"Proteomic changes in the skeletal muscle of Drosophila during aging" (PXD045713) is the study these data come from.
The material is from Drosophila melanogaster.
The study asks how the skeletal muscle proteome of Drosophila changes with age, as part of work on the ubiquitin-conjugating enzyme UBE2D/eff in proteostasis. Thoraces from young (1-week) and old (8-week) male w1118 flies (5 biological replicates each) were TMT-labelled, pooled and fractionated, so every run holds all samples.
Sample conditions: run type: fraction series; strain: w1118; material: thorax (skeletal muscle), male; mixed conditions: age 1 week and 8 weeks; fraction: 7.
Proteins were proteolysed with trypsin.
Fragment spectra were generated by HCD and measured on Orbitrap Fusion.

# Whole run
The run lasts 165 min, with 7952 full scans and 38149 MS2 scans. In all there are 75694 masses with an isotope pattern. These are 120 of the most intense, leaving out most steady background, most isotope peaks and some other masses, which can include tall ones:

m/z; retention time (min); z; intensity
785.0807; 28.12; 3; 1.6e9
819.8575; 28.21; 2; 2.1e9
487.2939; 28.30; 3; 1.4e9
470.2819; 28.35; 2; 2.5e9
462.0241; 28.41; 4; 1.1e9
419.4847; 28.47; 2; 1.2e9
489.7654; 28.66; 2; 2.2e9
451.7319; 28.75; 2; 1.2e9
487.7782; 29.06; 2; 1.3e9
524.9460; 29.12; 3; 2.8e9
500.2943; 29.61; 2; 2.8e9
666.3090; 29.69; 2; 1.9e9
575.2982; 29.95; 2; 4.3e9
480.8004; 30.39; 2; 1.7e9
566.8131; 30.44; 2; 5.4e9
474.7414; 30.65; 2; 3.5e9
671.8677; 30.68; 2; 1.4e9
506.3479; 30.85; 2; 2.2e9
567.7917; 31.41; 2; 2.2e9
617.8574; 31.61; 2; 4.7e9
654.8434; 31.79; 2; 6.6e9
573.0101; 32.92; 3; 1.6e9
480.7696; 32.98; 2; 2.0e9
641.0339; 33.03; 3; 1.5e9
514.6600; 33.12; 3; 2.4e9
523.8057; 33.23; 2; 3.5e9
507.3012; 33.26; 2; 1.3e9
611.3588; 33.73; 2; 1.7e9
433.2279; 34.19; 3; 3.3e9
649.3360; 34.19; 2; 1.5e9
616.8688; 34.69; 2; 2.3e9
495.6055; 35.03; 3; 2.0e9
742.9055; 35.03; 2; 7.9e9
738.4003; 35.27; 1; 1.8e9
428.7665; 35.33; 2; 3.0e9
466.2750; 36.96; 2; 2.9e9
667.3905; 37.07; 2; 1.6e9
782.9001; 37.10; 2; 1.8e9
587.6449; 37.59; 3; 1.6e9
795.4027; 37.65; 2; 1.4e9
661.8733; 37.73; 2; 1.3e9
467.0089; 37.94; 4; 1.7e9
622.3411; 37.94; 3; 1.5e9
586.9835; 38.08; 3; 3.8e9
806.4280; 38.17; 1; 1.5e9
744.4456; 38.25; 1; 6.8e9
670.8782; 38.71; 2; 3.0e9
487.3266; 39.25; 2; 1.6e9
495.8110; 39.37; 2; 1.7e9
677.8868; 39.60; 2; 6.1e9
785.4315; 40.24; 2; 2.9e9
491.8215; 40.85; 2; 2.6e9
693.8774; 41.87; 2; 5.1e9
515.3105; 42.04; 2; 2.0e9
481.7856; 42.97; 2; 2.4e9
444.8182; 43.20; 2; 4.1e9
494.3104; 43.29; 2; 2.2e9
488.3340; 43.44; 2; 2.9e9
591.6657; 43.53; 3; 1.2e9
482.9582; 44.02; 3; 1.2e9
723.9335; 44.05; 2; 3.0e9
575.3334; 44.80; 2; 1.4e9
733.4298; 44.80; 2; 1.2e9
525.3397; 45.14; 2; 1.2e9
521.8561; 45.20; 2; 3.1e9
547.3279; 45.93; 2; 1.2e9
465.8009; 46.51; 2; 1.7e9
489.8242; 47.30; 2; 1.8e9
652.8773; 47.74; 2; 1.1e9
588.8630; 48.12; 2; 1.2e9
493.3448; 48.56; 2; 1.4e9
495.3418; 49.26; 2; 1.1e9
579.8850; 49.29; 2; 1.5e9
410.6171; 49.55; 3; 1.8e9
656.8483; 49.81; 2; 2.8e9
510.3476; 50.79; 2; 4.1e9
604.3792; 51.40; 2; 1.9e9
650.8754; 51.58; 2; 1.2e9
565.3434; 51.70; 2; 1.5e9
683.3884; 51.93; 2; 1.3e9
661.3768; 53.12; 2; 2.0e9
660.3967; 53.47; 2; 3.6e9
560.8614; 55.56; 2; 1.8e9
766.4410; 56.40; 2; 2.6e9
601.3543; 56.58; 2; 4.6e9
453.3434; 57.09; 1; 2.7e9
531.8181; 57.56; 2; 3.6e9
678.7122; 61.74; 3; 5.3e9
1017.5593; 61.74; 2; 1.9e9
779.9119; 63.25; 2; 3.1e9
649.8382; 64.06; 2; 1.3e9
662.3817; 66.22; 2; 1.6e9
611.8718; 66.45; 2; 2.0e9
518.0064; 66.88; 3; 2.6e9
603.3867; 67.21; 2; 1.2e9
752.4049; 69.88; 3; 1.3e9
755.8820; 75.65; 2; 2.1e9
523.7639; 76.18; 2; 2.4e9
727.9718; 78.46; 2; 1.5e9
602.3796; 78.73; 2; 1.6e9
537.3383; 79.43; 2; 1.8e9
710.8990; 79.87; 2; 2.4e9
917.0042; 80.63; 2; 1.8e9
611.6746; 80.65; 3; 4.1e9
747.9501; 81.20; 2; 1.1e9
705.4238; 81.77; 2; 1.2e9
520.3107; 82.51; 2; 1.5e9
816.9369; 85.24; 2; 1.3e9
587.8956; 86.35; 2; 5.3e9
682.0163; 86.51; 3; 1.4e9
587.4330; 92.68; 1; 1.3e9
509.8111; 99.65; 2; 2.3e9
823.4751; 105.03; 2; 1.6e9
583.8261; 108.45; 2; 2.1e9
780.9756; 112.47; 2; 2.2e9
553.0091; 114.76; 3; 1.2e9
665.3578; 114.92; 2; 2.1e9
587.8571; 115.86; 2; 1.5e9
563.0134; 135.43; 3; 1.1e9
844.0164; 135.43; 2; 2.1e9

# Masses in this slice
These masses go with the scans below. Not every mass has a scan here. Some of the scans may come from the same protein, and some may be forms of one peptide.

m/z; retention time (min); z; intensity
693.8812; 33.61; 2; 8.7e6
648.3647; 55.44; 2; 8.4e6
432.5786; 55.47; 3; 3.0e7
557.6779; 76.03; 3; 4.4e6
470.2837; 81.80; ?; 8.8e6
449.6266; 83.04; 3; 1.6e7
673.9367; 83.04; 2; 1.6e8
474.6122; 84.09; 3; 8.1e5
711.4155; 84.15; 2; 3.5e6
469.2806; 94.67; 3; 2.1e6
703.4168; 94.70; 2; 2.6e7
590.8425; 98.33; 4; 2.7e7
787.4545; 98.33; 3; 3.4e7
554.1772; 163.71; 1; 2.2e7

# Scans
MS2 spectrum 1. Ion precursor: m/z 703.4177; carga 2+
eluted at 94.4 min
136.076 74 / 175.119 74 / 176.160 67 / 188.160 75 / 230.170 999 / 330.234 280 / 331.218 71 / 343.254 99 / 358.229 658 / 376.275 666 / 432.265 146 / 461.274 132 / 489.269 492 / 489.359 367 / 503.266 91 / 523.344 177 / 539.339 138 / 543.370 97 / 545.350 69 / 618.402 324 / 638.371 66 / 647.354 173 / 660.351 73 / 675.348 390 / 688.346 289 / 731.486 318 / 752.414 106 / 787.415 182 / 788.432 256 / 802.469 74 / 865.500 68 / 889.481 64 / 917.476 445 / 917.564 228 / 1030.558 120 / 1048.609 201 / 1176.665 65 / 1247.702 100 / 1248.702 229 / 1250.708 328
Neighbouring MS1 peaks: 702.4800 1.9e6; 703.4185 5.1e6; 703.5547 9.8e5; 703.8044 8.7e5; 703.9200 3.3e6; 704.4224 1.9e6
Peptide call: [TMT6plex]-QMWLEIK[TMT6plex] - 0.99
From: Delta(3,5)-Delta(2,4)-dienoyl-CoA isomerase, mitochondrial (Dmel\CG9577, Q9W5W8)
Marked peaks: 230.170 is intact tag | 330.234 is a1 | 358.229 is b1 | 376.275 is y1 | 461.274 is a2 | 489.269 is b2 | 489.359 is y2 | 618.402 is y3 | 647.354 is a3 | 675.348 is b3 | 731.486 is y4 | 788.432 is b4 | 889.481 is a5 | 917.476 is b5 | 917.564 is y5 | 1030.558 is b6 | 1048.609 is y6

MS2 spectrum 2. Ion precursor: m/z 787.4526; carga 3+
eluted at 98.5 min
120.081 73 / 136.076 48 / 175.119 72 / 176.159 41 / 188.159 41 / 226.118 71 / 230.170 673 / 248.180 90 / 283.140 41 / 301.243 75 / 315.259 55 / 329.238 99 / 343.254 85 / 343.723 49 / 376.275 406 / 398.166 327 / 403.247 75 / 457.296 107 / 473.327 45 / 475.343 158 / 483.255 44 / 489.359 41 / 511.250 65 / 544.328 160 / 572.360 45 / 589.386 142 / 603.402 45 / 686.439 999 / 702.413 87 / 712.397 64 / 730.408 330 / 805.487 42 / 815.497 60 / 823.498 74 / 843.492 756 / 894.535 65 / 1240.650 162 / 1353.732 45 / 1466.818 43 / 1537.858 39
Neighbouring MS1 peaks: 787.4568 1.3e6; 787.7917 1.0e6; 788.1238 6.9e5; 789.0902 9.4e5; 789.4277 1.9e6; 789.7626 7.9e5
Peptide call: [TMT6plex]-VQSWLPQGDILAHPNVK[TMT6plex] - 0.99
From: UDP-glucuronosyltransferase (Ugt49B1, Q9W2J4)
Marked peaks: 226.118 is internal PQ | 230.170 is intact tag | 283.140 is internal PQG | 301.243 is a1 | 329.238 is b1 | 343.723 is y4 2+ | 376.275 is y1 | 398.166 is internal PQGD | 457.296 is b2 | 475.343 is y2 | 511.250 is internal PQGDI | 544.328 is b3 | 572.360 is y3-NH3 | 589.386 is y3 | 686.439 is y4 | 702.413 is a4 | 712.397 is b4-H2O | 730.408 is b4 | 815.497 is a5 | 823.498 is y5 | 843.492 is b5 | 894.535 is y6 | 1240.650 is b9 | 1353.732 is b10 | 1466.818 is b11 | 1537.858 is b12

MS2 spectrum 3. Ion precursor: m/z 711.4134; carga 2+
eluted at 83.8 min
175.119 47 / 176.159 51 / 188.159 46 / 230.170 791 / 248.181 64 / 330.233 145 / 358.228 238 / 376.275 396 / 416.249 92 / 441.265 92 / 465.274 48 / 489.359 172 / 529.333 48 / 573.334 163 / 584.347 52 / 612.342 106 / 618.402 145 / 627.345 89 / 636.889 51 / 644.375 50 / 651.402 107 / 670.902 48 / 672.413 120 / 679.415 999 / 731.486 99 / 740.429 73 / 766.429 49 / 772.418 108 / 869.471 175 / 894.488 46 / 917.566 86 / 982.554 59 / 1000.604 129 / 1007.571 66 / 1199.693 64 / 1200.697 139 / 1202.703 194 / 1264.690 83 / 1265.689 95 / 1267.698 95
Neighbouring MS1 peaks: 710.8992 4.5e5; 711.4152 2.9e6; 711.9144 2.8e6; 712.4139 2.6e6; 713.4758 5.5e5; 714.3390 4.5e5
Compared with scan 1, this peptide measures about 15.99 Da heavier. The peaks in common include scan 1's b1, y1, y2, y3, y4 and y5.
Peptide call: [TMT6plex]-QM[Oxidation]WLEIK[TMT6plex] - 0.99
From: Delta(3,5)-Delta(2,4)-dienoyl-CoA isomerase, mitochondrial (Dmel\CG9577, Q9W5W8)
Marked peaks: 230.170 is intact tag | 330.233 is a1 | 358.228 is b1 | 376.275 is y1 | 441.265 is b2-CH4SO | 489.359 is y2 | 618.402 is y3 | 627.345 is b3-CH4SO | 679.415 is parent-CH4SO 2+ | 731.486 is y4 | 740.429 is b4-CH4SO | 869.471 is b5-CH4SO | 917.566 is y5 | 982.554 is b6-CH4SO | 1000.604 is y6-CH4SO

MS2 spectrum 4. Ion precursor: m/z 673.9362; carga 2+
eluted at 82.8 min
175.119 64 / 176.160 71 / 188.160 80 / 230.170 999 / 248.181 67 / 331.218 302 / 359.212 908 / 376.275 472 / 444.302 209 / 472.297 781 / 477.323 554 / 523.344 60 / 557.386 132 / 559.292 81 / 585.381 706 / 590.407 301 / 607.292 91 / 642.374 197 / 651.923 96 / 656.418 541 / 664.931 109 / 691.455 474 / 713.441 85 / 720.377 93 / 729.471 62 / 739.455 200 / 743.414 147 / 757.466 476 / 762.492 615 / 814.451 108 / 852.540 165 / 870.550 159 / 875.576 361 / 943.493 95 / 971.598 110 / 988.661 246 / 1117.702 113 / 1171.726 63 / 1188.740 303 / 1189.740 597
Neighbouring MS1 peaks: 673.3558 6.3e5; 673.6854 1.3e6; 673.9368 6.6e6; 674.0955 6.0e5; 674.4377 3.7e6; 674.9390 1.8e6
Peptide call: [TMT6plex]-ELLATITK[TMT6plex] - 0.99
From: 5-demethoxyubiquinone hydroxylase, mitochondrial (Coq7, Q9W3W4)
Marked peaks: 230.170 is intact tag | 331.218 is a1 | 359.212 is b1 | 376.275 is y1 | 444.302 is a2 | 472.297 is b2 | 477.323 is y2 | 557.386 is a3 | 585.381 is b3 | 590.407 is y3 | 656.418 is b4 | 664.931 is parent-H2O 2+ | 691.455 is y4 | 729.471 is a5 | 739.455 is b5-H2O | 757.466 is b5 | 762.492 is y5 | 852.540 is b6-H2O | 870.550 is b6 | 875.576 is y6 | 971.598 is b7 | 988.661 is y7

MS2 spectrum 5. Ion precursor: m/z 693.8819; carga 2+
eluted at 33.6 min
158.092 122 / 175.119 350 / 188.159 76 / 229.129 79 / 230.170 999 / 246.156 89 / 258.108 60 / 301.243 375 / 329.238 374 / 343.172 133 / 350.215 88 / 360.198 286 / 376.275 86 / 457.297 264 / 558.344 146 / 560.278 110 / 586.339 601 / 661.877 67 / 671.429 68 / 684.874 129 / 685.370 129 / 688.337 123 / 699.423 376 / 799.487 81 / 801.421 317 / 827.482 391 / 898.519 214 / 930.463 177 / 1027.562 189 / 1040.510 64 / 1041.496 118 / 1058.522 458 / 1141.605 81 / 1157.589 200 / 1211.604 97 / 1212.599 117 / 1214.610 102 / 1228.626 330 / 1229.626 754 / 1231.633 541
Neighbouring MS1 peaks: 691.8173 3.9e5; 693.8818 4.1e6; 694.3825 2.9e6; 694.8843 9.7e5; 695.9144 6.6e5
Peptide call: [TMT6plex]-VQELQAENAR - 0.99
From: EG:63B12.7 protein (EG:63B12.7, O46087)
Marked peaks: 158.092 is y1-NH3 | 175.119 is y1 | 229.129 is y2-NH3 | 230.170 is intact tag | 246.156 is y2 | 258.108 is internal QE | 301.243 is a1 | 329.238 is b1 | 343.172 is y3-NH3 | 360.198 is y3 | 457.297 is b2 | 558.344 is a3 | 560.278 is y5 | 586.339 is b3 | 671.429 is a4 | 684.874 is parent-H2O 2+ | 685.370 is parent-NH3 2+ | 688.337 is y6 | 699.423 is b4 | 799.487 is a5 | 801.421 is y7 | 827.482 is b5 | 898.519 is b6 | 930.463 is y8 | 1027.562 is b7 | 1040.510 is y9-H2O | 1041.496 is y9-NH3 | 1058.522 is y9 | 1141.605 is b8

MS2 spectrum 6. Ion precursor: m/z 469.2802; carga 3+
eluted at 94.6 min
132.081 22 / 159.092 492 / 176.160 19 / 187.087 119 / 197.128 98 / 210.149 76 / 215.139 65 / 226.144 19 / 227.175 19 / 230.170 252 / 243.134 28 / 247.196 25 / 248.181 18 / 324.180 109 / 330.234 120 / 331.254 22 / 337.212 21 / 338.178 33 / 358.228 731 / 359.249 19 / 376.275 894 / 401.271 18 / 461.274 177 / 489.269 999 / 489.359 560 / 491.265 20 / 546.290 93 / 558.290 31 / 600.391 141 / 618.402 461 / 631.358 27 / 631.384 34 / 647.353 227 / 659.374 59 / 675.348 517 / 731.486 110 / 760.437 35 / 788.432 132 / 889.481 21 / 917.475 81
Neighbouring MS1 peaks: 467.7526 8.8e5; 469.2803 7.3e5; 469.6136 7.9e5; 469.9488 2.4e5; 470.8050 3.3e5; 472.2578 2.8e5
The same neutral mass as scan 1, at another charge and at about the same time. Recurring here: that scan's b2, b3, b4, b5, y1, y2, y3 and y4.
Peptide call: [TMT6plex]-QMWLEIK[TMT6plex] - 0.99
From: Delta(3,5)-Delta(2,4)-dienoyl-CoA isomerase, mitochondrial (Dmel\CG9577, Q9W5W8)
Marked peaks: 159.092 is imm(W) | 215.139 is internal LE-CO | 230.170 is intact tag | 243.134 is internal LE | 330.234 is a1 | 358.228 is b1 | 359.249 is y1-NH3 | 376.275 is y1 | 461.274 is a2 | 489.269 is b2 | 489.359 is y2 | 600.391 is y3-H2O | 618.402 is y3 | 647.353 is a3 | 675.348 is b3 | 731.486 is y4 | 760.437 is a4 | 788.432 is b4 | 889.481 is a5 | 917.475 is b5

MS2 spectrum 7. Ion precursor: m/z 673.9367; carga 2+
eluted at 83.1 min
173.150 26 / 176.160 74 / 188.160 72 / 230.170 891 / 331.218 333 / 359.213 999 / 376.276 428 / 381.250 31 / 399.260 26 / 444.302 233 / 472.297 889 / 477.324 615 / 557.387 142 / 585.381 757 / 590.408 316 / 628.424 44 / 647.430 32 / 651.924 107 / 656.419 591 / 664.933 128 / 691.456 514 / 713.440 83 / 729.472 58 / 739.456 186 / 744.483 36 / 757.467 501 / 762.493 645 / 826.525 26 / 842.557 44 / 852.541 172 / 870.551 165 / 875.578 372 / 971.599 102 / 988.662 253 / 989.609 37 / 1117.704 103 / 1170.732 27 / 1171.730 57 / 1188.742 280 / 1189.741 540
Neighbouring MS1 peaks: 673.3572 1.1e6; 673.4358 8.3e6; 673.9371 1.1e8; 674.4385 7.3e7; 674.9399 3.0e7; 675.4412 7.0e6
The same precursor as scan 4 and at about the same time. Shared peaks include that scan's b7, y1, y2, y3, y4, y5, y6 and y7.
Peptide call: [TMT6plex]-ELLATITK[TMT6plex] - 0.99
From: 5-demethoxyubiquinone hydroxylase, mitochondrial (Coq7, Q9W3W4)
Marked peaks: 230.170 is intact tag | 331.218 is a1 | 359.213 is b1 | 376.276 is y1 | 399.260 is internal LLAT | 444.302 is a2 | 472.297 is b2 | 477.324 is y2 | 557.387 is a3 | 585.381 is b3 | 590.408 is y3 | 628.424 is a4 | 656.419 is b4 | 664.933 is parent-H2O 2+ | 691.456 is y4 | 729.472 is a5 | 739.456 is b5-H2O | 744.483 is y5-H2O | 757.467 is b5 | 762.493 is y5 | 842.557 is a6 | 852.541 is b6-H2O | 870.551 is b6 | 875.578 is y6 | 971.599 is b7 | 988.662 is y7

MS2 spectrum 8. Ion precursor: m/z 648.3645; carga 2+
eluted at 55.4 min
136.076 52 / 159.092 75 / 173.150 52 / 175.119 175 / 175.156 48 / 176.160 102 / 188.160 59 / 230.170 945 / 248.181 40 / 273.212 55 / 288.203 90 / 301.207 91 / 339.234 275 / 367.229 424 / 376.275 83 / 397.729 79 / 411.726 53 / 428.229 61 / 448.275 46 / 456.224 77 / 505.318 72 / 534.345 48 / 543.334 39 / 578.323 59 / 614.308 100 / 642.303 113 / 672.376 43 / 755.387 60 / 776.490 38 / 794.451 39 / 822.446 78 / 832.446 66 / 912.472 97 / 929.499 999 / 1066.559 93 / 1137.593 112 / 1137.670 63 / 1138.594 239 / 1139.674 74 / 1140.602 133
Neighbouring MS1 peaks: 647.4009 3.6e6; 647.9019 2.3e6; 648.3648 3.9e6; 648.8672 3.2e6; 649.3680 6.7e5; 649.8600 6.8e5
Peptide call: [TMT6plex]-HPGGPFWIR - 0.99
From: Cytochrome b5-related protein (Cyt-b5-r, P19967)
Marked peaks: 159.092 is imm(W) | 175.119 is y1 | 230.170 is intact tag | 288.203 is y2 | 339.234 is a1 | 367.229 is b1 | 411.726 is b6 2+ | 456.224 is internal PGGPF | 578.323 is b4 | 642.303 is internal PGGPFW | 794.451 is a6 | 822.446 is b6 | 832.446 is y7 | 912.472 is y8-NH3 | 929.499 is y8

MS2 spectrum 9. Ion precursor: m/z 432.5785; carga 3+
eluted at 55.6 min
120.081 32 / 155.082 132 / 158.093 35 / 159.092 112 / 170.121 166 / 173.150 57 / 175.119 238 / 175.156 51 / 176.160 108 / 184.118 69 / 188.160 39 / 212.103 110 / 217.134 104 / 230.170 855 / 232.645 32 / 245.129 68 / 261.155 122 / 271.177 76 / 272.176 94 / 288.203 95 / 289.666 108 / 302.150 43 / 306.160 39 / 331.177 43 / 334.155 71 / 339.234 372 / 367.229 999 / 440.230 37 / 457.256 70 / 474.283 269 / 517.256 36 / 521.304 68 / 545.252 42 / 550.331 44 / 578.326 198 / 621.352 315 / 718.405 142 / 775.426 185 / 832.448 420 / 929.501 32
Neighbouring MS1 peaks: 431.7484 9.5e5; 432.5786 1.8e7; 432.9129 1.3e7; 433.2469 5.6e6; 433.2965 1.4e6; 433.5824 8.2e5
The same neutral mass as scan 8, at another charge and at about the same time. Recurring here: that scan's b1, b4, y1, y2, y7 and y8.
Peptide call: [TMT6plex]-HPGGPFWIR - 0.99
From: Cytochrome b5-related protein (Cyt-b5-r, P19967)
Marked peaks: 120.081 is imm(F) | 155.082 is internal PG | 158.093 is y1-NH3 | 159.092 is imm(W) | 175.119 is y1 | 184.118 is b1 2+ | 212.103 is internal PGG | 217.134 is internal PF-CO | 230.170 is intact tag | 232.645 is b2 2+ | 245.129 is internal PF | 261.155 is b3 2+ | 271.177 is y2-NH3 | 288.203 is y2 | 289.666 is b4 2+ | 302.150 is internal GPF | 306.160 is internal FW-CO | 334.155 is internal FW | 339.234 is a1 | 367.229 is b1 | 457.256 is y3-NH3 | 474.283 is y3 | 521.304 is b3 | 550.331 is a4 | 578.326 is b4 | 621.352 is y4 | 718.405 is y5 | 775.426 is y6 | 832.448 is y7 | 929.501 is y8

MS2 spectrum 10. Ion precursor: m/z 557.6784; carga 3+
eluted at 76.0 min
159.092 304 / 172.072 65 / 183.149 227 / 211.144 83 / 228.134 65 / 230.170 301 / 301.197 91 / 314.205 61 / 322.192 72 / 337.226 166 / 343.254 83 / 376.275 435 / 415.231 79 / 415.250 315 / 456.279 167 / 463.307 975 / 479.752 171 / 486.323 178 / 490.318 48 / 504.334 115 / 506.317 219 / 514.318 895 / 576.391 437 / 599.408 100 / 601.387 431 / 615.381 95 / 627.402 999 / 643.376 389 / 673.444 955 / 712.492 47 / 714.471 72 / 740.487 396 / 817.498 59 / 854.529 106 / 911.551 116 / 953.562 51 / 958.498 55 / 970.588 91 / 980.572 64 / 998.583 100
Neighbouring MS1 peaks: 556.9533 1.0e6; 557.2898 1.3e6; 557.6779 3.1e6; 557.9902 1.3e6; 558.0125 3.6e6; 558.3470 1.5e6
Peptide call: [TMT6plex]-GQVLLNGSPLSK[TMT6plex] - 0.99
From: LD11139p (Dmel\CG11069, Q8MRJ2)
Marked peaks: 172.072 is internal NG | 183.149 is internal PL-CO | 211.144 is internal PL | 228.134 is internal QV | 230.170 is intact tag | 337.226 is y4 2+ | 376.275 is y1 | 415.250 is b2 | 463.307 is y2 | 486.323 is a3 | 514.318 is b3 | 576.391 is y3 | 599.408 is a4 | 627.402 is b4 | 673.444 is y4 | 712.492 is a5 | 740.487 is b5 | 817.498 is y6 | 854.529 is b6 | 911.551 is b7 | 970.588 is a8 | 980.572 is b8-H2O | 998.583 is b8

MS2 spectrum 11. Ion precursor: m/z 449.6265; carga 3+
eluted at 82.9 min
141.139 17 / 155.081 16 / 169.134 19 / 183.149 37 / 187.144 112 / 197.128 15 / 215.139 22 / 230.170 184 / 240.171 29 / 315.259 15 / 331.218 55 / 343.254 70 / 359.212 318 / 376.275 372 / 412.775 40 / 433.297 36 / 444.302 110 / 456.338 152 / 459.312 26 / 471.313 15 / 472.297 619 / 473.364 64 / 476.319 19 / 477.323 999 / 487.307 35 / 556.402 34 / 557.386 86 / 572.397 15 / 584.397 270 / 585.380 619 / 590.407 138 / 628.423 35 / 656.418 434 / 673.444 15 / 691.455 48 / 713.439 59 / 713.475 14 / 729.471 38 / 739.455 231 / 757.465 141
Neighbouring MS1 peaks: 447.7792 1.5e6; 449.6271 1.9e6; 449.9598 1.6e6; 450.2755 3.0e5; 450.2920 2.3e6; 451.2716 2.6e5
The same neutral mass as scan 4, in a different charge state and at about the same time. Recurring here: scan 4's b2, b3, b4, b5, y1, y2, y3 and y4.
Peptide call: [TMT6plex]-ELLATITK[TMT6plex] - 0.99
From: 5-demethoxyubiquinone hydroxylase, mitochondrial (Coq7, Q9W3W4)
Marked peaks: 187.144 is internal TI-CO | 197.128 is internal TI-H2O | 215.139 is internal TI | 230.170 is intact tag | 331.218 is a1 | 359.212 is b1 | 376.275 is y1 | 444.302 is a2 | 459.312 is y2-H2O | 472.297 is b2 | 477.323 is y2 | 557.386 is a3 | 572.397 is y3-H2O | 585.380 is b3 | 590.407 is y3 | 628.423 is a4 | 656.418 is b4 | 673.444 is y4-H2O | 691.455 is y4 | 729.471 is a5 | 739.455 is b5-H2O | 757.465 is b5

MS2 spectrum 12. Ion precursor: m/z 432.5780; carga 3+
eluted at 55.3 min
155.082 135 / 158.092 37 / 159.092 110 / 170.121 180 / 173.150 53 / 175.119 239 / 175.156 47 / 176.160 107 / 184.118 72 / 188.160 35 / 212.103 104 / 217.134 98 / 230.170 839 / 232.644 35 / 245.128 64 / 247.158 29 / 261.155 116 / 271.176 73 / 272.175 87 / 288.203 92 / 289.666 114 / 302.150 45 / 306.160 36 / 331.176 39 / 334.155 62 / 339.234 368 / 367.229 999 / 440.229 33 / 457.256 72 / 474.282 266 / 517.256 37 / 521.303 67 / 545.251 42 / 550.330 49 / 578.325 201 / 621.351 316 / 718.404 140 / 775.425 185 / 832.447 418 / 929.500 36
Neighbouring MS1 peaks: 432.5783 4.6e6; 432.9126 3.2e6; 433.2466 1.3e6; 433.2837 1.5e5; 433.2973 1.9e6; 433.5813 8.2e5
The same precursor as scan 9 and at about the same time. The peaks in common include that scan's y1, y2, y3, y4, y5, y6, y7 and y8.
Peptide call: [TMT6plex]-HPGGPFWIR - 0.99
From: Cytochrome b5-related protein (Cyt-b5-r, P19967)
Marked peaks: 155.082 is internal PG | 158.092 is y1-NH3 | 159.092 is imm(W) | 175.119 is y1 | 184.118 is b1 2+ | 212.103 is internal PGG | 217.134 is internal PF-CO | 230.170 is intact tag | 232.644 is b2 2+ | 245.128 is internal PF | 261.155 is b3 2+ | 271.176 is y2-NH3 | 288.203 is y2 | 289.666 is b4 2+ | 302.150 is internal GPF | 306.160 is internal FW-CO | 334.155 is internal FW | 339.234 is a1 | 367.229 is b1 | 457.256 is y3-NH3 | 474.282 is y3 | 521.303 is b3 | 550.330 is a4 | 578.325 is b4 | 621.351 is y4 | 718.404 is y5 | 775.425 is y6 | 832.447 is y7 | 929.500 is y8

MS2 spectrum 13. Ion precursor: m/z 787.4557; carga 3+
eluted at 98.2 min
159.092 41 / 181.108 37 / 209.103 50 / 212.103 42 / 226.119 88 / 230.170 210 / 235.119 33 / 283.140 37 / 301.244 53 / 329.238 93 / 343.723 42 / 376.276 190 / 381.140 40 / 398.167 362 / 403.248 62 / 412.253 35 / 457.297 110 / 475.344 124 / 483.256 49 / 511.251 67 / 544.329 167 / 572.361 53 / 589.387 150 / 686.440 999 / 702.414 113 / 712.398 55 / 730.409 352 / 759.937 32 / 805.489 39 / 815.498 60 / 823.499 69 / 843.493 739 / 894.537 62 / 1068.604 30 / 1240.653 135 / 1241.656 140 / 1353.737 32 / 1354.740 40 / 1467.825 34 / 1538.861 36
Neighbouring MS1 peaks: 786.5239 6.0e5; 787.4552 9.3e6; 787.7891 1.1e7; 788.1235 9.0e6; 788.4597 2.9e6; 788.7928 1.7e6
The same precursor as scan 2 and at about the same time. Recurring here: scan 2's b10, y1, y2, y3, y4, y4 2+, y5 and y6.
Peptide call: [TMT6plex]-VQSWLPQGDILAHPNVK[TMT6plex] - 0.99
From: UDP-glucuronosyltransferase (Ugt49B1, Q9W2J4)
Marked peaks: 159.092 is imm(W) | 181.108 is internal AH-CO | 209.103 is internal AH | 212.103 is internal PN | 226.119 is internal PQ | 230.170 is intact tag | 235.119 is internal HP | 283.140 is internal PQG | 301.244 is a1 | 329.238 is b1 | 343.723 is y4 2+ | 376.276 is y1 | 398.167 is internal PQGD | 412.253 is y5 2+ | 457.297 is b2 | 475.344 is y2 | 511.251 is internal PQGDI | 544.329 is b3 | 572.361 is y3-NH3 | 589.387 is y3 | 686.440 is y4 | 702.414 is a4 | 712.398 is b4-H2O | 730.409 is b4 | 815.498 is a5 | 823.499 is y5 | 843.493 is b5 | 894.537 is y6 | 1068.604 is b7 | 1240.653 is b9 | 1241.656 is b9 isotope | 1353.737 is b10 | 1354.740 is b10 isotope

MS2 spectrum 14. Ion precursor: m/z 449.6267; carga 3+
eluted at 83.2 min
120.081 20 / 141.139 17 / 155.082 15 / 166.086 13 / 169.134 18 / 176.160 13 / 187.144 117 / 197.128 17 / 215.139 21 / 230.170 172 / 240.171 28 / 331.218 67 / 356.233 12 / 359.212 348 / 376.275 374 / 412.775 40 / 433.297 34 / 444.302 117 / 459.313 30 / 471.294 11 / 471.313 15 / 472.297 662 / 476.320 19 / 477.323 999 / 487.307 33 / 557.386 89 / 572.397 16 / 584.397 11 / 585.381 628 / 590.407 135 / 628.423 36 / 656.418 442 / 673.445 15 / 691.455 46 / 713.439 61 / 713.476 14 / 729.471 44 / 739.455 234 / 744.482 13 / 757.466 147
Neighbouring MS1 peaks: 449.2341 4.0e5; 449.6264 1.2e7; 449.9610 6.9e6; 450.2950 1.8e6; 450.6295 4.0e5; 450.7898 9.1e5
The same neutral mass as scan 4, at another charge and at about the same time. Recurring here: scan 4's b2, b3, b4, b5, y1, y2, y3 and y4.
Peptide call: [TMT6plex]-ELLATITK[TMT6plex] - 0.99
From: 5-demethoxyubiquinone hydroxylase, mitochondrial (Coq7, Q9W3W4)
Marked peaks: 187.144 is internal TI-CO | 197.128 is internal TI-H2O | 215.139 is internal TI | 230.170 is intact tag | 331.218 is a1 | 359.212 is b1 | 376.275 is y1 | 444.302 is a2 | 459.313 is y2-H2O | 472.297 is b2 | 477.323 is y2 | 557.386 is a3 | 572.397 is y3-H2O | 585.381 is b3 | 590.407 is y3 | 628.423 is a4 | 656.418 is b4 | 673.445 is y4-H2O | 691.455 is y4 | 729.471 is a5 | 739.455 is b5-H2O | 744.482 is y5-H2O | 757.466 is b5

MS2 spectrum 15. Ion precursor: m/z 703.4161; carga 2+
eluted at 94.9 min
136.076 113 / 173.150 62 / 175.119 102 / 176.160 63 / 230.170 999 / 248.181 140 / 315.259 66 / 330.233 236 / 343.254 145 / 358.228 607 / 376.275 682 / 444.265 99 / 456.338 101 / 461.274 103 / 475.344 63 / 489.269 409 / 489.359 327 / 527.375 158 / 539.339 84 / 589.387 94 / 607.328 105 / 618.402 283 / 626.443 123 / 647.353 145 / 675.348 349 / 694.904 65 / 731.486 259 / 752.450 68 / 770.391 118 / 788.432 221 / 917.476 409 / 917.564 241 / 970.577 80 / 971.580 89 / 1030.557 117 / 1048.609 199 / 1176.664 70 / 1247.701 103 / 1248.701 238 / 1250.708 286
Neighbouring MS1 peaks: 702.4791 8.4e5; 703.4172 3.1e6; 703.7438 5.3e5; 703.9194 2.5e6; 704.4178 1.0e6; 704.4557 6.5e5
Same neutral mass as scan 6, in a different charge state and at about the same time. The peaks in common include scan 6's b2, b3, b4, b5, y1, y2, y3 and y4.
Peptide call: [TMT6plex]-QMWLEIK[TMT6plex] - 0.99
From: Delta(3,5)-Delta(2,4)-dienoyl-CoA isomerase, mitochondrial (Dmel\CG9577, Q9W5W8)
Marked peaks: 230.170 is intact tag | 330.233 is a1 | 358.228 is b1 | 376.275 is y1 | 461.274 is a2 | 489.269 is b2 | 489.359 is y2 | 618.402 is y3 | 647.353 is a3 | 675.348 is b3 | 694.904 is parent-NH3 2+ | 731.486 is y4 | 788.432 is b4 | 917.476 is b5 | 917.564 is y5 | 1030.557 is b6 | 1048.609 is y6

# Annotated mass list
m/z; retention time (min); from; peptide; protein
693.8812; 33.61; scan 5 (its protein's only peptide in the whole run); [TMT6plex]-VQELQAENAR; EG:63B12.7 (rests on one peptide)
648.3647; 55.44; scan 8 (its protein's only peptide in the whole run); [TMT6plex]-HPGGPFWIR; Cyt-b5-r (rests on one peptide)
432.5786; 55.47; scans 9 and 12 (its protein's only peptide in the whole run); [TMT6plex]-HPGGPFWIR; Cyt-b5-r (rests on one peptide)
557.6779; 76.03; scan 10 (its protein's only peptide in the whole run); [TMT6plex]-GQVLLNGSPLSK[TMT6plex]; LD11139p (Q8MRJ2) (rests on one peptide)
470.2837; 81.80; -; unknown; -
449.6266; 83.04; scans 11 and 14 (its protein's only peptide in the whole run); [TMT6plex]-ELLATITK[TMT6plex]; Coq7 (rests on one peptide)
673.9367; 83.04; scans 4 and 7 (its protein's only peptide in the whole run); [TMT6plex]-ELLATITK[TMT6plex]; Coq7 (rests on one peptide)
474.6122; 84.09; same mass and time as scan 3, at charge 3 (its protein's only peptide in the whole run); [TMT6plex]-QM[Oxidation]WLEIK[TMT6plex]; Delta(3,5)-Delta(2,4)-dienoyl-CoA isomerase, mitochondrial (Q9W5W8) (rests on one peptide)
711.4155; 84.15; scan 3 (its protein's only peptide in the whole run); [TMT6plex]-QM[Oxidation]WLEIK[TMT6plex]; Delta(3,5)-Delta(2,4)-dienoyl-CoA isomerase, mitochondrial (Q9W5W8) (rests on one peptide)
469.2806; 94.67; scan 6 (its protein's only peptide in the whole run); [TMT6plex]-QMWLEIK[TMT6plex]; Delta(3,5)-Delta(2,4)-dienoyl-CoA isomerase, mitochondrial (Q9W5W8) (rests on one peptide)
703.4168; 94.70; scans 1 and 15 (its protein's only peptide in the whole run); [TMT6plex]-QMWLEIK[TMT6plex]; Delta(3,5)-Delta(2,4)-dienoyl-CoA isomerase, mitochondrial (Q9W5W8) (rests on one peptide)
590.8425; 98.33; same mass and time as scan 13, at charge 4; [TMT6plex]-VQSWLPQGDILAHPNVK[TMT6plex]; Ugt49B1
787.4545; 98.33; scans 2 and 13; [TMT6plex]-VQSWLPQGDILAHPNVK[TMT6plex]; Ugt49B1
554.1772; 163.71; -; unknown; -